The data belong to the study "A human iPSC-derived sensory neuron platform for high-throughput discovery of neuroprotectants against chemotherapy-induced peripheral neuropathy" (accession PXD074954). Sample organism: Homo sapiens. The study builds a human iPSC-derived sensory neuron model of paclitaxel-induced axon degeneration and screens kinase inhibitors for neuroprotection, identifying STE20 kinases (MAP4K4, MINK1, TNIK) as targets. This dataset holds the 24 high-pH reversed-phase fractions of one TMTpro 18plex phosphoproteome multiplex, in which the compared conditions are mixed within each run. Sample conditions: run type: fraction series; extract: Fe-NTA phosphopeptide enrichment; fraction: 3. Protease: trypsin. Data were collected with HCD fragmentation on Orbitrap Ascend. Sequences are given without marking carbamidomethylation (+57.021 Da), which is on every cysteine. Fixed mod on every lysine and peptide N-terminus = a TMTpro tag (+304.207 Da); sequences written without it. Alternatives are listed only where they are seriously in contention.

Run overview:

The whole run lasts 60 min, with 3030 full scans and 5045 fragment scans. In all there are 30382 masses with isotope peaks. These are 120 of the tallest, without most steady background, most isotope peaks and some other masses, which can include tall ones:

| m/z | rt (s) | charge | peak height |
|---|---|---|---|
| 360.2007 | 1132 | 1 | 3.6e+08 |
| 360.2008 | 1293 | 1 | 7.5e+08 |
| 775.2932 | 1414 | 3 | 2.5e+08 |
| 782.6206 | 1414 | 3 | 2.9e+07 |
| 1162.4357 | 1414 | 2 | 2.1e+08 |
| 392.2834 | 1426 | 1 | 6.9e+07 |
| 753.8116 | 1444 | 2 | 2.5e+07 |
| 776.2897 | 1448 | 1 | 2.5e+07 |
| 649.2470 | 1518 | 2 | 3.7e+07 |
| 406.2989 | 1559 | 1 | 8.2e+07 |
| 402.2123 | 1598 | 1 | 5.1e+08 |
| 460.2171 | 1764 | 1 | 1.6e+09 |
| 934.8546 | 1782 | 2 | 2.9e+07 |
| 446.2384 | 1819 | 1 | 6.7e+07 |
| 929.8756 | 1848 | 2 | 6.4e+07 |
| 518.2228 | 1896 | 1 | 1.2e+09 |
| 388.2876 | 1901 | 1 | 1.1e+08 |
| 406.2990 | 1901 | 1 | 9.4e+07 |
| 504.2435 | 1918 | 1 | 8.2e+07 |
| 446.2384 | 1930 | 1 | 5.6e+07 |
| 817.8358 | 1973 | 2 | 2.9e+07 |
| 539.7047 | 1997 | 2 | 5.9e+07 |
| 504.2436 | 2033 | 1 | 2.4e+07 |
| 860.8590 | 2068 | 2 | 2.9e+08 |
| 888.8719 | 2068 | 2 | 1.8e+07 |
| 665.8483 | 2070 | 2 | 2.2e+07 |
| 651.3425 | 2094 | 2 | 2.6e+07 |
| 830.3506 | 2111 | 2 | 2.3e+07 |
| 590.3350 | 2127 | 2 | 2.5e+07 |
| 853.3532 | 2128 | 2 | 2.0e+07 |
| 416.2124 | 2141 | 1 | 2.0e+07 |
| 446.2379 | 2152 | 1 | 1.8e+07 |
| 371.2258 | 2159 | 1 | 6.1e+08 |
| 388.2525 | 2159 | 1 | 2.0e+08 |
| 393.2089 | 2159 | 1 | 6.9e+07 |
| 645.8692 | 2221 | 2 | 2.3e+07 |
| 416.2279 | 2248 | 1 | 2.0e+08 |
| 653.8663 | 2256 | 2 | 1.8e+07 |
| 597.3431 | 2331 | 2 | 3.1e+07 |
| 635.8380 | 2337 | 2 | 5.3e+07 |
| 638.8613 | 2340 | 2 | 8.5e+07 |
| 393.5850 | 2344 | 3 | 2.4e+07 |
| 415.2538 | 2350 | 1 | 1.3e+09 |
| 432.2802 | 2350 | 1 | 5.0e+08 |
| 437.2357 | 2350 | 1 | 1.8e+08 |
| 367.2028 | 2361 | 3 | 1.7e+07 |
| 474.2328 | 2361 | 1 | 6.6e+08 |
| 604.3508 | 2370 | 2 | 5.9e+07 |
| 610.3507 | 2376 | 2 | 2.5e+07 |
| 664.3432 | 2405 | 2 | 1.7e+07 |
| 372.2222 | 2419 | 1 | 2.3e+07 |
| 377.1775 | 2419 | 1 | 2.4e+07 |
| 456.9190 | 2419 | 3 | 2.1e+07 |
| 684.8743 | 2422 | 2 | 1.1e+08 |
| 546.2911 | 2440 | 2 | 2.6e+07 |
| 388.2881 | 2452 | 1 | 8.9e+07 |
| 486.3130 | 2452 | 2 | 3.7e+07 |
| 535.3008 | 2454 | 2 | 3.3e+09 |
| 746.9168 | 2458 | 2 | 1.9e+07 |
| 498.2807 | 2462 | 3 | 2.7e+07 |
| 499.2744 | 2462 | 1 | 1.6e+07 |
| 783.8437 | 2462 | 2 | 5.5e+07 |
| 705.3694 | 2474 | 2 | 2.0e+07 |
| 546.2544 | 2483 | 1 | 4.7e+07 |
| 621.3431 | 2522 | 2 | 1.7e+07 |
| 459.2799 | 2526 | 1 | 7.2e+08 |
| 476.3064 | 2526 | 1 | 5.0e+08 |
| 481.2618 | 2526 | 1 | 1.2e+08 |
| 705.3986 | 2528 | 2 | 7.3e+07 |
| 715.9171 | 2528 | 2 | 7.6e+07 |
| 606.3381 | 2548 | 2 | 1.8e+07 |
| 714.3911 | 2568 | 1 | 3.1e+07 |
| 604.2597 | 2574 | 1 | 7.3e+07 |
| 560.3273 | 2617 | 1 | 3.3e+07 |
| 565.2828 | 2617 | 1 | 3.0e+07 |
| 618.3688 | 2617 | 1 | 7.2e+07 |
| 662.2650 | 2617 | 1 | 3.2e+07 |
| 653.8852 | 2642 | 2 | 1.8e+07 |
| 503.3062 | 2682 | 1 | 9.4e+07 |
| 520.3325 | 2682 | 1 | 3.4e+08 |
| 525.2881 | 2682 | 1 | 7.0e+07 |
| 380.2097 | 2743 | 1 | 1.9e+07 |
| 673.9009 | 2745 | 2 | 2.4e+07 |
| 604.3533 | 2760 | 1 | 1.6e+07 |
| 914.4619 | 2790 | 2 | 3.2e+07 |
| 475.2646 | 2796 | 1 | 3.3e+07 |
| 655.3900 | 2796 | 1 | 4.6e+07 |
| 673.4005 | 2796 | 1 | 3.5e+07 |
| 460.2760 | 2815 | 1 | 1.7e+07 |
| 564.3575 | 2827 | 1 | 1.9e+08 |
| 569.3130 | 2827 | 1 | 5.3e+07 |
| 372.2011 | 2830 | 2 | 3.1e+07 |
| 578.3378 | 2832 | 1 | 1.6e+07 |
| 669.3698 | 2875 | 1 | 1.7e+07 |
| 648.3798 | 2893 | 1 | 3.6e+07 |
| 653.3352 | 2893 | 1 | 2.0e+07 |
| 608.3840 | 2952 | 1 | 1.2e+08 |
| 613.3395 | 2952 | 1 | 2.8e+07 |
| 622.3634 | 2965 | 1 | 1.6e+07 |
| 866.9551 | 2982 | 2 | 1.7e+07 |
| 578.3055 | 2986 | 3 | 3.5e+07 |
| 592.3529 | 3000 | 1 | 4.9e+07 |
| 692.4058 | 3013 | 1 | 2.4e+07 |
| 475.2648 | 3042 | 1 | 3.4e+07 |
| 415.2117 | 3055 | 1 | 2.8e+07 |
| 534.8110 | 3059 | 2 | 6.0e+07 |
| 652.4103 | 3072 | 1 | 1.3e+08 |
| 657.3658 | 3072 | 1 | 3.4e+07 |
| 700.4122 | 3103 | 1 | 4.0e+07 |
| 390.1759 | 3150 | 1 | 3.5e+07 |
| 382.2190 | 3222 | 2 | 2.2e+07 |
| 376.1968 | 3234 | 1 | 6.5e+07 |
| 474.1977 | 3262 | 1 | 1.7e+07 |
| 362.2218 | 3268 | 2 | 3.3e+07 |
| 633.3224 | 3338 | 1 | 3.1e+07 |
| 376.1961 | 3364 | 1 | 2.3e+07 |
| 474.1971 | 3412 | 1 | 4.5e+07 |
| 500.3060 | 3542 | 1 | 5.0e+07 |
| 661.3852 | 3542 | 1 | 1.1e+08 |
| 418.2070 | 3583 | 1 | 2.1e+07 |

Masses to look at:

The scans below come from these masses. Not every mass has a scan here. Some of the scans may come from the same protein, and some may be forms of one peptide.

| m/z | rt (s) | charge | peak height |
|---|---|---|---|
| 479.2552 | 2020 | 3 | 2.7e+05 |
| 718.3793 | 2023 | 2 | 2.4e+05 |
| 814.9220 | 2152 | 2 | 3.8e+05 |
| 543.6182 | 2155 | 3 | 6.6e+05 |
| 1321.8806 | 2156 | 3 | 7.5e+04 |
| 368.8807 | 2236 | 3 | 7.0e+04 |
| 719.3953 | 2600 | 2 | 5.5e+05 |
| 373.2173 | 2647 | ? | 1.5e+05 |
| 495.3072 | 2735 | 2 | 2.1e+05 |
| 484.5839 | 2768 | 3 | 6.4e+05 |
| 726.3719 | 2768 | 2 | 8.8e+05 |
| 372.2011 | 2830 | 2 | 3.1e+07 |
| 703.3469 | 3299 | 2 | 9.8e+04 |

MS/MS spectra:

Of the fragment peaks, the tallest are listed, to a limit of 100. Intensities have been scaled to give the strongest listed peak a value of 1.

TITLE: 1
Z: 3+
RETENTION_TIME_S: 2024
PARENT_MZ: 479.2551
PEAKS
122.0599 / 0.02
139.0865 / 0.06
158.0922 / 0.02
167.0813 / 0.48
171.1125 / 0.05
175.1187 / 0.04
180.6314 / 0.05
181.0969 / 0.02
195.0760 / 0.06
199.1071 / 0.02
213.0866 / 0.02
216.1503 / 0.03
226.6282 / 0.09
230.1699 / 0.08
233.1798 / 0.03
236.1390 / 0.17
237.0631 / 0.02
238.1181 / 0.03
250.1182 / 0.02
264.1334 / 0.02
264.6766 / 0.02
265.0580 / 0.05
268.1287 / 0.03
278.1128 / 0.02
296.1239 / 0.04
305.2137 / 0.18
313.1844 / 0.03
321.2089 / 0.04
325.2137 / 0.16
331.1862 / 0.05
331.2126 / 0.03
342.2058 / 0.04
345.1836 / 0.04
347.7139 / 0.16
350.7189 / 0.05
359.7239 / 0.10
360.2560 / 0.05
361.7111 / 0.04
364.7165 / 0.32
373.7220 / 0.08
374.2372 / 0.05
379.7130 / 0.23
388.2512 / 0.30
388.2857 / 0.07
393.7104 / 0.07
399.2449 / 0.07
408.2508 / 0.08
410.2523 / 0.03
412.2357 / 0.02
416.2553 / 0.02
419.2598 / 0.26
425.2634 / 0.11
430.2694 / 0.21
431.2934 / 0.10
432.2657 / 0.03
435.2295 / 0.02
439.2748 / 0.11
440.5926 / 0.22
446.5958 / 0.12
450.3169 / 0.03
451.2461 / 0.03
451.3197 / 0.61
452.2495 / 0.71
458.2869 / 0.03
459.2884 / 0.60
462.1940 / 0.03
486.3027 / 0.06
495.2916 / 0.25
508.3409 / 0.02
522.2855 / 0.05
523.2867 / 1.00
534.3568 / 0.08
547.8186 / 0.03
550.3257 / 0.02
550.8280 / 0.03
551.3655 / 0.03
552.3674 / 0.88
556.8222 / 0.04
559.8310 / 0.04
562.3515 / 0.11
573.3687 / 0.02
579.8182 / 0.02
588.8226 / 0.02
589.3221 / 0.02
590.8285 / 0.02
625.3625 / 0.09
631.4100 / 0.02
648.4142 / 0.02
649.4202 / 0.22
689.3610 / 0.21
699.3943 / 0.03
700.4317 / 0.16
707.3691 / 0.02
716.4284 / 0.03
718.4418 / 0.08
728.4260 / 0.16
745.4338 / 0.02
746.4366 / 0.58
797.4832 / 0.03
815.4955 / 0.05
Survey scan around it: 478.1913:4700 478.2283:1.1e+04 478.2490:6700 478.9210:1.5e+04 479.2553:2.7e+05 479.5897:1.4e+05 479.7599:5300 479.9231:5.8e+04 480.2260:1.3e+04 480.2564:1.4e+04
Best candidate: M(ox)APS(ph)PTK
Estimated probability: 0.99
Peak identities: 451.3197 (y1) | 552.3674 (y2) | 649.4202 (y3) | 325.2137 (y3²⁺) | 452.2495 (b1) | 523.2867 (b2) | 534.3568 (y2-H2O) | 631.4100 (y3-H2O) | 718.4418 (y4-H3PO4) | 359.7239 (y4-H3PO4²⁺) | 815.4955 (y5-H3PO4) | 408.2508 (y5-H3PO4²⁺) | 459.2884 (b2-CH4SO) | 689.3610 (b4-H3PO4) | 495.2916 (a2) | 446.5958 (prec-H3PO4³⁺) | 305.2137 (tag ion)

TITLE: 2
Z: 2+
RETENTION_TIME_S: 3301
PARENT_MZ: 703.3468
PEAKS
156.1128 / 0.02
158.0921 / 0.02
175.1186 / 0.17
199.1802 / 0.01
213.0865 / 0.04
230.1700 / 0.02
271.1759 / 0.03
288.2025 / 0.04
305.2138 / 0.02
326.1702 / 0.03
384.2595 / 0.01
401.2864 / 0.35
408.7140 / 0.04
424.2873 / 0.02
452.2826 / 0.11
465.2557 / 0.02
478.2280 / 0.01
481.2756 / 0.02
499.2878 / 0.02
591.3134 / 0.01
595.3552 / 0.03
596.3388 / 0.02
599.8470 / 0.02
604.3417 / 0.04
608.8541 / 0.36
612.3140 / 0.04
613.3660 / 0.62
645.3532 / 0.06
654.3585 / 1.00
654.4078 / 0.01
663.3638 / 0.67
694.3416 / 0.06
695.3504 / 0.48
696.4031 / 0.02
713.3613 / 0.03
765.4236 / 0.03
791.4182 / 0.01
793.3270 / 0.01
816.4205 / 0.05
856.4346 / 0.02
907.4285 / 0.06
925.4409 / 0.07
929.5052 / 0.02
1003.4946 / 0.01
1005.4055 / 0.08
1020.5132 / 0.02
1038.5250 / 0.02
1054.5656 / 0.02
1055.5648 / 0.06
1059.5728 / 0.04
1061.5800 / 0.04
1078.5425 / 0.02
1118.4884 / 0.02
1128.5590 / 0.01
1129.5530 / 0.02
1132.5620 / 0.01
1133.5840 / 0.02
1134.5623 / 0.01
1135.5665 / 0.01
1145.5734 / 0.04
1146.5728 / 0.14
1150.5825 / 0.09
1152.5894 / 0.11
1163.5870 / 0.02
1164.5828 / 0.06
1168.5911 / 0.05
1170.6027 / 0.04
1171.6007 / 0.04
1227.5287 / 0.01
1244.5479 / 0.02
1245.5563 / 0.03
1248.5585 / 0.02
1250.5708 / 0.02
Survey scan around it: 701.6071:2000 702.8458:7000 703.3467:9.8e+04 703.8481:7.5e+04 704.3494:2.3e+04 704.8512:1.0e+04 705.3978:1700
Best candidate: FCT(ph)PDLLR
Estimated probability: 0.99
Peak identities: 175.1186 (y1) | 288.2025 (y2) | 401.2864 (y3) | 613.3660 (y5) | 452.2826 (b1) | 612.3140 (b2) | 793.3270 (b3) | 1005.4055 (b5) | 1118.4884 (b6) | 158.0921 (y1-NH3) | 271.1759 (y2-NH3) | 384.2595 (y3-NH3) | 499.2878 (y4-NH3) | 595.3552 (y5-H2O) | 596.3388 (y5-NH3) | 696.4031 (y6-H3PO4) | 856.4346 (y7-H3PO4) | 695.3504 (b3-H3PO4) | 907.4285 (b5-H3PO4) | 1020.5132 (b6-H3PO4) | 424.2873 (a1) | 654.3585 (prec-H3PO4²⁺) | 694.3416 (prec-H2O²⁺) | 213.0865 (internal PD) | 326.1702 (internal PDL) | 305.2138 (tag ion)

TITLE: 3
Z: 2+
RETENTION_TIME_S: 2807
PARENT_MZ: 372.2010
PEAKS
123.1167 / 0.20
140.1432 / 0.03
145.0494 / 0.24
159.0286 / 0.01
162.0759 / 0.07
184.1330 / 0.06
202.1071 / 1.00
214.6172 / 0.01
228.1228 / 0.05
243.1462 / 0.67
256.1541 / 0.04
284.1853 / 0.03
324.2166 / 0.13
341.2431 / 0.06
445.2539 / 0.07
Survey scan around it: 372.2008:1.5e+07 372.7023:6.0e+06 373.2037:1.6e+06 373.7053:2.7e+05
Best candidate: unknown

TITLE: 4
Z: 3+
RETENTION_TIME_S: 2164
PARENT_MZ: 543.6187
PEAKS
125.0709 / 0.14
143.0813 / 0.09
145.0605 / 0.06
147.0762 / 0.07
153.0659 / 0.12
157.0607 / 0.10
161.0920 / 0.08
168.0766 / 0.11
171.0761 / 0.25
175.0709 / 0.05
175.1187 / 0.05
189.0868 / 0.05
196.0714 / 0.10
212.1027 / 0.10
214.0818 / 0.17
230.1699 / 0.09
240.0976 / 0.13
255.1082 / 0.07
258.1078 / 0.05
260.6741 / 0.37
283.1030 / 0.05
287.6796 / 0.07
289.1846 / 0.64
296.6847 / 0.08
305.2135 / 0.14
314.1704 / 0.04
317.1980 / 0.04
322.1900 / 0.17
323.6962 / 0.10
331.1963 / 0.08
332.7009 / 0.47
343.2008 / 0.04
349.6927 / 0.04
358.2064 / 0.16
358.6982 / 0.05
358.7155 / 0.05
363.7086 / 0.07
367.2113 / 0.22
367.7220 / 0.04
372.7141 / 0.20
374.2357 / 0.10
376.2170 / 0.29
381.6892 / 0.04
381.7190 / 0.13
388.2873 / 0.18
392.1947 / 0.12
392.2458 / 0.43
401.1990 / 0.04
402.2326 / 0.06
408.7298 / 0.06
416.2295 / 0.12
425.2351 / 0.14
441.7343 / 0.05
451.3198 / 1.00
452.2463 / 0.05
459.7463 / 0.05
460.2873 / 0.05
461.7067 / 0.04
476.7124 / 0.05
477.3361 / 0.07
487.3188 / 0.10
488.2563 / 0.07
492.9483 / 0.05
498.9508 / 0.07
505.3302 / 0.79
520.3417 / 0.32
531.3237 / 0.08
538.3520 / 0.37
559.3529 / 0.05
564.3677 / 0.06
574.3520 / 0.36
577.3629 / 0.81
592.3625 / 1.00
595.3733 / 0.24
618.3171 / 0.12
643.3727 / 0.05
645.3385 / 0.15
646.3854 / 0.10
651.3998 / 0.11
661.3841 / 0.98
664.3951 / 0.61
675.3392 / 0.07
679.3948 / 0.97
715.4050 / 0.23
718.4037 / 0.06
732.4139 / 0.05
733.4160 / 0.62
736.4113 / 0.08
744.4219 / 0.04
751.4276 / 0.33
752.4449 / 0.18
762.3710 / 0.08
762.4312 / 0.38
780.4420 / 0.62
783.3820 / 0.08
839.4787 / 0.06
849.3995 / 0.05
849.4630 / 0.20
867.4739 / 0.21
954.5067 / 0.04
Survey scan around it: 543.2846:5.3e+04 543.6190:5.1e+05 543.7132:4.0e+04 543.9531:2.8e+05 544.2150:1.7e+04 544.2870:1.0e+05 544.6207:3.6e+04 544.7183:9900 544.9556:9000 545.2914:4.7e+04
Best candidate: SLSSTSSGS(ph)K
Estimated probability: 0.98
Peak identities: 451.3198 (y1) | 618.3171 (y2) | 675.3392 (y3) | 762.3710 (y4) | 381.6892 (y4²⁺) | 849.3995 (y5) | 392.2458 (b1) | 505.3302 (b2) | 592.3625 (b3) | 679.3948 (b4) | 780.4420 (b5) | 867.4739 (b6) | 954.5067 (b7) | 520.3417 (y2-H3PO4) | 260.6741 (y2-H3PO4²⁺) | 577.3629 (y3-H3PO4) | 289.1846 (y3-H3PO4²⁺) | 664.3951 (y4-H3PO4) | 332.7009 (y4-H3PO4²⁺) | 751.4276 (y5-H3PO4) | 376.2170 (y5-H3PO4²⁺) | 487.3188 (b2-H2O) | 574.3520 (b3-H2O) | 661.3841 (b4-H2O) | 762.4312 (b5-H2O) | 849.4630 (b6-H2O) | 477.3361 (a2) | 564.3677 (a3) | 651.3998 (a4) | 752.4449 (a5) | 839.4787 (a6) | 145.0605 (internal SG) | 147.0762 (internal SS-CO) | 157.0607 (internal SS-H2O) | 161.0920 (internal ST-CO) | 171.0761 (internal ST-H2O) | 175.0709 (internal SS) | 189.0868 (internal ST) | 305.2135 (tag ion)

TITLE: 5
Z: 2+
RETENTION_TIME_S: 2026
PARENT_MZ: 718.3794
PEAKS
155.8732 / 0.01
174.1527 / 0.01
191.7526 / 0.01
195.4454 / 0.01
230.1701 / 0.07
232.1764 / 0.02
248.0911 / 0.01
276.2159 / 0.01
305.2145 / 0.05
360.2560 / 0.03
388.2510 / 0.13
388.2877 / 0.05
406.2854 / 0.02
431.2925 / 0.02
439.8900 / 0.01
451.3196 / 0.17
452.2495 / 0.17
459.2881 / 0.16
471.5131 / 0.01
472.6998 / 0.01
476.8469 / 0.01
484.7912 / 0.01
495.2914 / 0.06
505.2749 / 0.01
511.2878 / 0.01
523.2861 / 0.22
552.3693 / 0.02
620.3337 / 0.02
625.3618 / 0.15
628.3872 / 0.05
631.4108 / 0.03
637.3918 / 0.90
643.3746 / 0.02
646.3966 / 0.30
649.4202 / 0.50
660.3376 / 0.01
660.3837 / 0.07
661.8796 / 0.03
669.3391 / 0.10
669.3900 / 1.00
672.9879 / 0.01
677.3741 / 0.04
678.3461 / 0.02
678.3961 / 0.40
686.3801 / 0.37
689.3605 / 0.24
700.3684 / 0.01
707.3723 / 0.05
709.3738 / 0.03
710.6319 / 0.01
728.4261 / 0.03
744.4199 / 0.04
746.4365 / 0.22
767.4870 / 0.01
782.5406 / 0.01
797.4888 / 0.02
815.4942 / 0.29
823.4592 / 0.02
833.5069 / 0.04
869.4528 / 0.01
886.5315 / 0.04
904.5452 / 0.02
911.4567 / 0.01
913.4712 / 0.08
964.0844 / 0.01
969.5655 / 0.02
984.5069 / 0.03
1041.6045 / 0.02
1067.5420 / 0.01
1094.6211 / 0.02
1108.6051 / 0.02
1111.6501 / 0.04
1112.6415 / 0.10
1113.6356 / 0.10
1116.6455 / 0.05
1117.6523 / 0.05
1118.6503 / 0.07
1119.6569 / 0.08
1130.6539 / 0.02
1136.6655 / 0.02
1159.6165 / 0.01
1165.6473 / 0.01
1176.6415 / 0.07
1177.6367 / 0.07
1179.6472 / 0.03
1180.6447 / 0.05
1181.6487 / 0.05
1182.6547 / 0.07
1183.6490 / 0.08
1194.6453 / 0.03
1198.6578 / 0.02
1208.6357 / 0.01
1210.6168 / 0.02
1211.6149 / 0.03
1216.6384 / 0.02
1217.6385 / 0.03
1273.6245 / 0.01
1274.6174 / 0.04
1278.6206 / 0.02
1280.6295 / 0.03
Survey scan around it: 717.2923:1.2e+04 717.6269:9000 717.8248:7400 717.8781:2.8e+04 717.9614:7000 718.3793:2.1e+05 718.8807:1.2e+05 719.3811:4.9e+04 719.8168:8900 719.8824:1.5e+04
Same neutral mass as scan 1, in a different charge state and at about the same time. Recurring here: that scan's b1, b2, y1, y2 and y3.
Best candidate: M(ox)APS(ph)PTK
Estimated probability: 0.99
Peak identities: 451.3196 (y1) | 552.3693 (y2) | 649.4202 (y3) | 913.4712 (y5) | 984.5069 (y6) | 452.2495 (b1) | 523.2861 (b2) | 620.3337 (b3) | 631.4108 (y3-H2O) | 815.4942 (y5-H3PO4) | 886.5315 (y6-H3PO4) | 459.2881 (b2-CH4SO) | 505.2749 (b2-H2O) | 689.3605 (b4-H3PO4) | 495.2914 (a2) | 669.3900 (prec-H3PO4²⁺) | 686.3801 (prec-CH4SO²⁺) | 709.3738 (prec-H2O²⁺) | 305.2145 (tag ion)

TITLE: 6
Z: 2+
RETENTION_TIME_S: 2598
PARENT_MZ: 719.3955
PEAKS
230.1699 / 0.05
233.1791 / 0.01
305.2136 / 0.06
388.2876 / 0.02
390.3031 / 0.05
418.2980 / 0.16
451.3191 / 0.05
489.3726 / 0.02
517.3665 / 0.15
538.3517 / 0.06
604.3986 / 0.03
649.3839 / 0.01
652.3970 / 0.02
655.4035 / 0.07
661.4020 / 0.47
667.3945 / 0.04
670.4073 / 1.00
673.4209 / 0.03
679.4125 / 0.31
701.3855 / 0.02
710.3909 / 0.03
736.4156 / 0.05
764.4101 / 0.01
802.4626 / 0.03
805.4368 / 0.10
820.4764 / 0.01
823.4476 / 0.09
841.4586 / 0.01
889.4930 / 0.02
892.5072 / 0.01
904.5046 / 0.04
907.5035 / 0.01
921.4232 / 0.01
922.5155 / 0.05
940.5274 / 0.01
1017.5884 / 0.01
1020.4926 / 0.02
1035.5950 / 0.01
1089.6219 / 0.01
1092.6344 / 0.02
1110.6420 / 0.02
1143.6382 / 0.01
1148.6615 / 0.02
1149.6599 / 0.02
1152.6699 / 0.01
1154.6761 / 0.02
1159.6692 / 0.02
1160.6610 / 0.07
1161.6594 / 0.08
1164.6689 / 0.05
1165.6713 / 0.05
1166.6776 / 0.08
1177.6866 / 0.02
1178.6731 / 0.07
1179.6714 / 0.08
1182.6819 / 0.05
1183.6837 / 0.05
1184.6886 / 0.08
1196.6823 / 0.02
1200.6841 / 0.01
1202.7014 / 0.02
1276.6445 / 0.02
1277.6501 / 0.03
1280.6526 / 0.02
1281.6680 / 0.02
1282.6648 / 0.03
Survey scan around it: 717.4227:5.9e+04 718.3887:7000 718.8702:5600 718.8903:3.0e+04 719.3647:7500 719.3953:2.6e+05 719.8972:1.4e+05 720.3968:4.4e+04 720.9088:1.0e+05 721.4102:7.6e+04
Best candidate: LVSS(ph)ESK
Estimated probability: 0.98
Peak identities: 451.3191 (y1) | 538.3517 (y2) | 667.3945 (y3) | 921.4232 (y5) | 1020.4926 (y6) | 418.2980 (b1) | 517.3665 (b2) | 604.3986 (b3) | 649.3839 (y3-H2O) | 736.4156 (y4-H3PO4) | 823.4476 (y5-H3PO4) | 922.5155 (y6-H3PO4) | 673.4209 (b4-H3PO4) | 802.4626 (b5-H3PO4) | 889.4930 (b6-H3PO4) | 390.3031 (a1) | 489.3726 (a2) | 670.4073 (prec-H3PO4²⁺) | 710.3909 (prec-H2O²⁺) | 305.2136 (tag ion)

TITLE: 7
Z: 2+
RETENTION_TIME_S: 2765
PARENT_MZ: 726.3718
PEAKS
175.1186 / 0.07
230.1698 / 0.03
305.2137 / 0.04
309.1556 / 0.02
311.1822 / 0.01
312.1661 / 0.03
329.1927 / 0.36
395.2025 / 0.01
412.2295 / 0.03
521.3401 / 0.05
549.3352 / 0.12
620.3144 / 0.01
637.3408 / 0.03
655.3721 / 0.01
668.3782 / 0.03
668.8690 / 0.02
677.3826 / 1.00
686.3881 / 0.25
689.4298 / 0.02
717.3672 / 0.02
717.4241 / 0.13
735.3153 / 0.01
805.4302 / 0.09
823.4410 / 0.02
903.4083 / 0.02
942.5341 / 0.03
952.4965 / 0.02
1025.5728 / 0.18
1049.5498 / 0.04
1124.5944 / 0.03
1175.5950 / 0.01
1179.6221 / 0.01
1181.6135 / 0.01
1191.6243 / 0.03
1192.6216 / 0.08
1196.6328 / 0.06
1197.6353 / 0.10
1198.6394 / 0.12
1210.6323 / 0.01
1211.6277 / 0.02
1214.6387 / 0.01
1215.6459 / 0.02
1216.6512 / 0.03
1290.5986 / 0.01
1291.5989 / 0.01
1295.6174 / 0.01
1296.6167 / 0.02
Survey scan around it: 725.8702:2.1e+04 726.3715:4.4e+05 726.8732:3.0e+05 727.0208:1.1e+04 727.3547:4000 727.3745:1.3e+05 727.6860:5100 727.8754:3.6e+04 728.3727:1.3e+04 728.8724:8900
Best candidate: PFPAPQT(ph)PGR
Estimated probability: 0.99
Peak identities: 175.1186 (y1) | 329.1927 (y3) | 735.3153 (y6) | 903.4083 (y8) | 549.3352 (b2) | 717.4241 (b4) | 942.5341 (b6) | 311.1822 (y3-H2O) | 312.1661 (y3-NH3) | 412.2295 (y4-H3PO4) | 637.3408 (y6-H3PO4) | 805.4302 (y8-H3PO4) | 952.4965 (y9-H3PO4) | 1025.5728 (b7-H3PO4) | 521.3401 (a2) | 689.4298 (a4) | 677.3826 (prec-H3PO4²⁺) | 717.3672 (prec-H2O²⁺) | 305.2137 (tag ion)

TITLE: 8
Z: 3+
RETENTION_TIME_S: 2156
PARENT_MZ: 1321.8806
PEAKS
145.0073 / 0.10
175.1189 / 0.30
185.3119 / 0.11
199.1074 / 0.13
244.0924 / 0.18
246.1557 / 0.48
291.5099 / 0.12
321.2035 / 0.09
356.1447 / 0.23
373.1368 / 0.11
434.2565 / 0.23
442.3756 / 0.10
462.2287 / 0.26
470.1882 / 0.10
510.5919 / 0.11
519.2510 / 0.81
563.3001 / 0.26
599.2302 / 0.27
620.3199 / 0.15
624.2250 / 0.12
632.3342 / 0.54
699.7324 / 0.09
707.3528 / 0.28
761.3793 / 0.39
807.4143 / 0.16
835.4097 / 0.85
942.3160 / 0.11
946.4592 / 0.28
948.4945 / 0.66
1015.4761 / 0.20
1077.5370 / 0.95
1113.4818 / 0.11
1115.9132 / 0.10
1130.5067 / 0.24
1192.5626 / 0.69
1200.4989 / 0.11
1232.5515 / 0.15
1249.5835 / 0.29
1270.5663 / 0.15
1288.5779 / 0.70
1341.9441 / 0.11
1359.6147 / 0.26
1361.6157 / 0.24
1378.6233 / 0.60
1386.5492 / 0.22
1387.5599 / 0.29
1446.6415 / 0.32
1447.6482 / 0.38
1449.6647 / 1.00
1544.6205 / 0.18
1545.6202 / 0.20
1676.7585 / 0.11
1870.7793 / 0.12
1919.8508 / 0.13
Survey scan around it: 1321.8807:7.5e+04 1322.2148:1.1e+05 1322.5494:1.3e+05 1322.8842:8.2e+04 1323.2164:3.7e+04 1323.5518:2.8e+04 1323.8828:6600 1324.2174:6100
Best candidate: EEGSQLEN(deam)GEAPEENENEES(ph)AGTDSGQELGSEAR
Estimated probability: 0.90
Peak identities: 175.1189 (y1) | 246.1557 (y2) | 462.2287 (y4) | 519.2510 (y5) | 632.3342 (y6) | 761.3793 (y7) | 946.4592 (y9) | 1544.6205 (y15) | 1386.5492 (y26²⁺) | 434.2565 (b1) | 563.3001 (b2) | 620.3199 (b3) | 707.3528 (b4) | 835.4097 (b5) | 948.4945 (b6) | 1077.5370 (b7) | 1192.5626 (b8) | 1249.5835 (b9) | 1378.6233 (b10) | 1449.6647 (b11) | 1015.4761 (y10-H2O) | 1130.5067 (y11-H2O) | 1288.5779 (y13-H2O) | 1359.6147 (y14-H2O) | 1446.6415 (y15-H3PO4) | 1232.5515 (b9-NH3) | 807.4143 (a5) | 244.0924 (internal EN) | 356.1447 (internal PEE) | 373.1368 (internal EEN) | 470.1882 (internal PEEN) | 599.2302 (internal PEENE) | 1447.6482 (y15-H3PO4 M+1) | 1545.6202 (y15 M+1)

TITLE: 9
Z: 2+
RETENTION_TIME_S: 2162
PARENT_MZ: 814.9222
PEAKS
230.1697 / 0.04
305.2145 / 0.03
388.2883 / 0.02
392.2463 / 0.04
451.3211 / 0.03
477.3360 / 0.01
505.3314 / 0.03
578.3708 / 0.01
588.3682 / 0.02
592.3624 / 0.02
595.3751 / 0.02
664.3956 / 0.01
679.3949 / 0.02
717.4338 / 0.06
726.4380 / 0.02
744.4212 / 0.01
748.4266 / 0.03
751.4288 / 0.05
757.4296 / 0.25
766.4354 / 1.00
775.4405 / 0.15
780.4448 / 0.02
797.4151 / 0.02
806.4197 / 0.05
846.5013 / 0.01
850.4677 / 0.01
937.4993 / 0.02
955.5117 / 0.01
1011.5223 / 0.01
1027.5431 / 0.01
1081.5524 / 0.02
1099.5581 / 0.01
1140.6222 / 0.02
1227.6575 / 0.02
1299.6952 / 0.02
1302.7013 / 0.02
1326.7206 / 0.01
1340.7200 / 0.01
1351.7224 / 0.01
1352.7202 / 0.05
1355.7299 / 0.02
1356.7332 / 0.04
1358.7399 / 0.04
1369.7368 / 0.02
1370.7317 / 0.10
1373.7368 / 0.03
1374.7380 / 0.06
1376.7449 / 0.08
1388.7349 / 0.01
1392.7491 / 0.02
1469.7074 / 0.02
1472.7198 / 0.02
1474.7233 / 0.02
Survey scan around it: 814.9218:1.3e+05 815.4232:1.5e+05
The same neutral mass as scan 4, in a different charge state and at about the same time. A modification may sit on another residue here, which would move the fragments between the two sites. Recurring here: scan 4's b1, b2, b3, b4, b5 and y1.
Best candidate: SLSSTSS(ph)GSK
Estimated probability: 0.50
Close rivals: SLSSTS(ph)SGSK, 0.30; SLSSTSSGS(ph)K, 0.10
Peak identities, assuming the first: 451.3211 (y1) | 595.3751 (y3) | 392.2463 (b1) | 505.3314 (b2) | 592.3624 (b3) | 679.3949 (b4) | 780.4448 (b5) | 664.3956 (y4-H3PO4) | 751.4288 (y5-H3PO4) | 477.3360 (a2) | 305.2145 (tag ion)

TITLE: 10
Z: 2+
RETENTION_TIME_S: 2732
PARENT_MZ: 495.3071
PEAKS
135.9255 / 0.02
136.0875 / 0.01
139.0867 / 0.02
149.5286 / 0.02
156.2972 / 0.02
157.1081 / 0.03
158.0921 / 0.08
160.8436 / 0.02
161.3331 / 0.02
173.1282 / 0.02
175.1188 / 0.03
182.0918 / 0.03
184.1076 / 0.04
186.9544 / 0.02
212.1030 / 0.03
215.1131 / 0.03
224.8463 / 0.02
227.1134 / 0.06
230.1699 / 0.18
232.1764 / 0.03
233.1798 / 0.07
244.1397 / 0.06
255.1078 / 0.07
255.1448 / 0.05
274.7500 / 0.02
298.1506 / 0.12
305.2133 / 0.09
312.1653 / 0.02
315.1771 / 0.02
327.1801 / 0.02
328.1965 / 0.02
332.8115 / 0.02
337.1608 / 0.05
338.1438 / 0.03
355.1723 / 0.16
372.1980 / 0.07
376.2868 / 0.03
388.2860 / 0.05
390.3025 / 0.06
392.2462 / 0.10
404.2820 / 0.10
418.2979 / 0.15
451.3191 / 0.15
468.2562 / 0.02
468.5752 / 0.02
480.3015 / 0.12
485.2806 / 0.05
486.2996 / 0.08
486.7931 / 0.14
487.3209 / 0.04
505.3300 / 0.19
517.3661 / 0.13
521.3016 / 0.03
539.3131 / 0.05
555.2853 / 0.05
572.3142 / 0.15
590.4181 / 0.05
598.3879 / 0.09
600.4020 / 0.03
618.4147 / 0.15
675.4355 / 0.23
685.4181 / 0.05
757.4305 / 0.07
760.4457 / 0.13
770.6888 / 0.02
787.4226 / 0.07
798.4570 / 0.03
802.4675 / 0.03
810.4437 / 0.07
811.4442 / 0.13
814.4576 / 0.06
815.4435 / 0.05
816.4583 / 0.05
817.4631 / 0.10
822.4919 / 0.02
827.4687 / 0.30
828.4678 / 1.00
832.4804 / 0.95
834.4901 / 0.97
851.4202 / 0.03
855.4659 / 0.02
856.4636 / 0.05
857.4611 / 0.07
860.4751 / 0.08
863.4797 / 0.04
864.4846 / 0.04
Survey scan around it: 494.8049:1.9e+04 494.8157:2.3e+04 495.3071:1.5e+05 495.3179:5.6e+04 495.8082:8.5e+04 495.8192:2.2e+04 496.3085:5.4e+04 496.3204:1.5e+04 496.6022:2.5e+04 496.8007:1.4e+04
Best candidate: LSLGAS(-h2o)R
Estimated probability: 0.45
Close rivals: ISLGAS(-h2o)R, 0.45
Peak identities, assuming the first: 175.1188 (y1) | 244.1397 (y2) | 315.1771 (y3) | 372.1980 (y4) | 485.2806 (y5) | 572.3142 (y6) | 418.2979 (b1) | 505.3300 (b2) | 618.4147 (b3) | 675.4355 (b4) | 157.1081 (y1-H2O) | 158.0921 (y1-NH3) | 227.1134 (y2-NH3) | 298.1506 (y3-NH3) | 355.1723 (y4-NH3) | 468.2562 (y5-NH3) | 555.2853 (y6-NH3) | 487.3209 (b2-H2O) | 600.4020 (b3-H2O) | 390.3025 (a1) | 590.4181 (a3) | 486.2996 (prec-H2O²⁺) | 486.7931 (prec-NH3²⁺) | 305.2133 (tag ion)

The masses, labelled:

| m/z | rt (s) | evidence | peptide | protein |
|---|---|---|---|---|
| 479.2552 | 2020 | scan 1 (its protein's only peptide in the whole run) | M(ox)APS(ph)PTK | RNPS1 (or a close relative) (rests on one peptide) |
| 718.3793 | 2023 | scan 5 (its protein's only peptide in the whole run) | M(ox)APS(ph)PTK | RNPS1 (or a close relative) (rests on one peptide) |
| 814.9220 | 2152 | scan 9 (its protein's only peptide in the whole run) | SLSSTSS(ph)GSK (site uncertain) | MCC (or a close relative) (rests on one peptide) |
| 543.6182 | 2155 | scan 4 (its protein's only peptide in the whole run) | SLSSTSSGS(ph)K | MCC (or a close relative) (rests on one peptide) |
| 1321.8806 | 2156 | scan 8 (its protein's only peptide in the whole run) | EEGSQLEN(deam)GEAPEENENEES(ph)AGTDSGQELGSEAR | ZBTB17 (rests on one peptide) |
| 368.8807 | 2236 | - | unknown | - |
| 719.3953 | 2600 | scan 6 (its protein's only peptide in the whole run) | LVSS(ph)ESK | WFS1 (rests on one peptide) |
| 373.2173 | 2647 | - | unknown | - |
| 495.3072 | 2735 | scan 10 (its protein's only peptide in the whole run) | LSLGAS(-h2o)R (I or L uncertain) | MAP3K7 (or a close relative) (rests on one peptide) |
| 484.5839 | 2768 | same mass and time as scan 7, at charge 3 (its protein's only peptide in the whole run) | PFPAPQT(ph)PGR | ADAM17 (rests on one peptide) |
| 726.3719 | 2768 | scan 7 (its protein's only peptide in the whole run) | PFPAPQT(ph)PGR | ADAM17 (rests on one peptide) |
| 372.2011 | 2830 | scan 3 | unknown | - |
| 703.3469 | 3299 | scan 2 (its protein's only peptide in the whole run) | FCT(ph)PDLLR | CFAP418 (rests on one peptide) |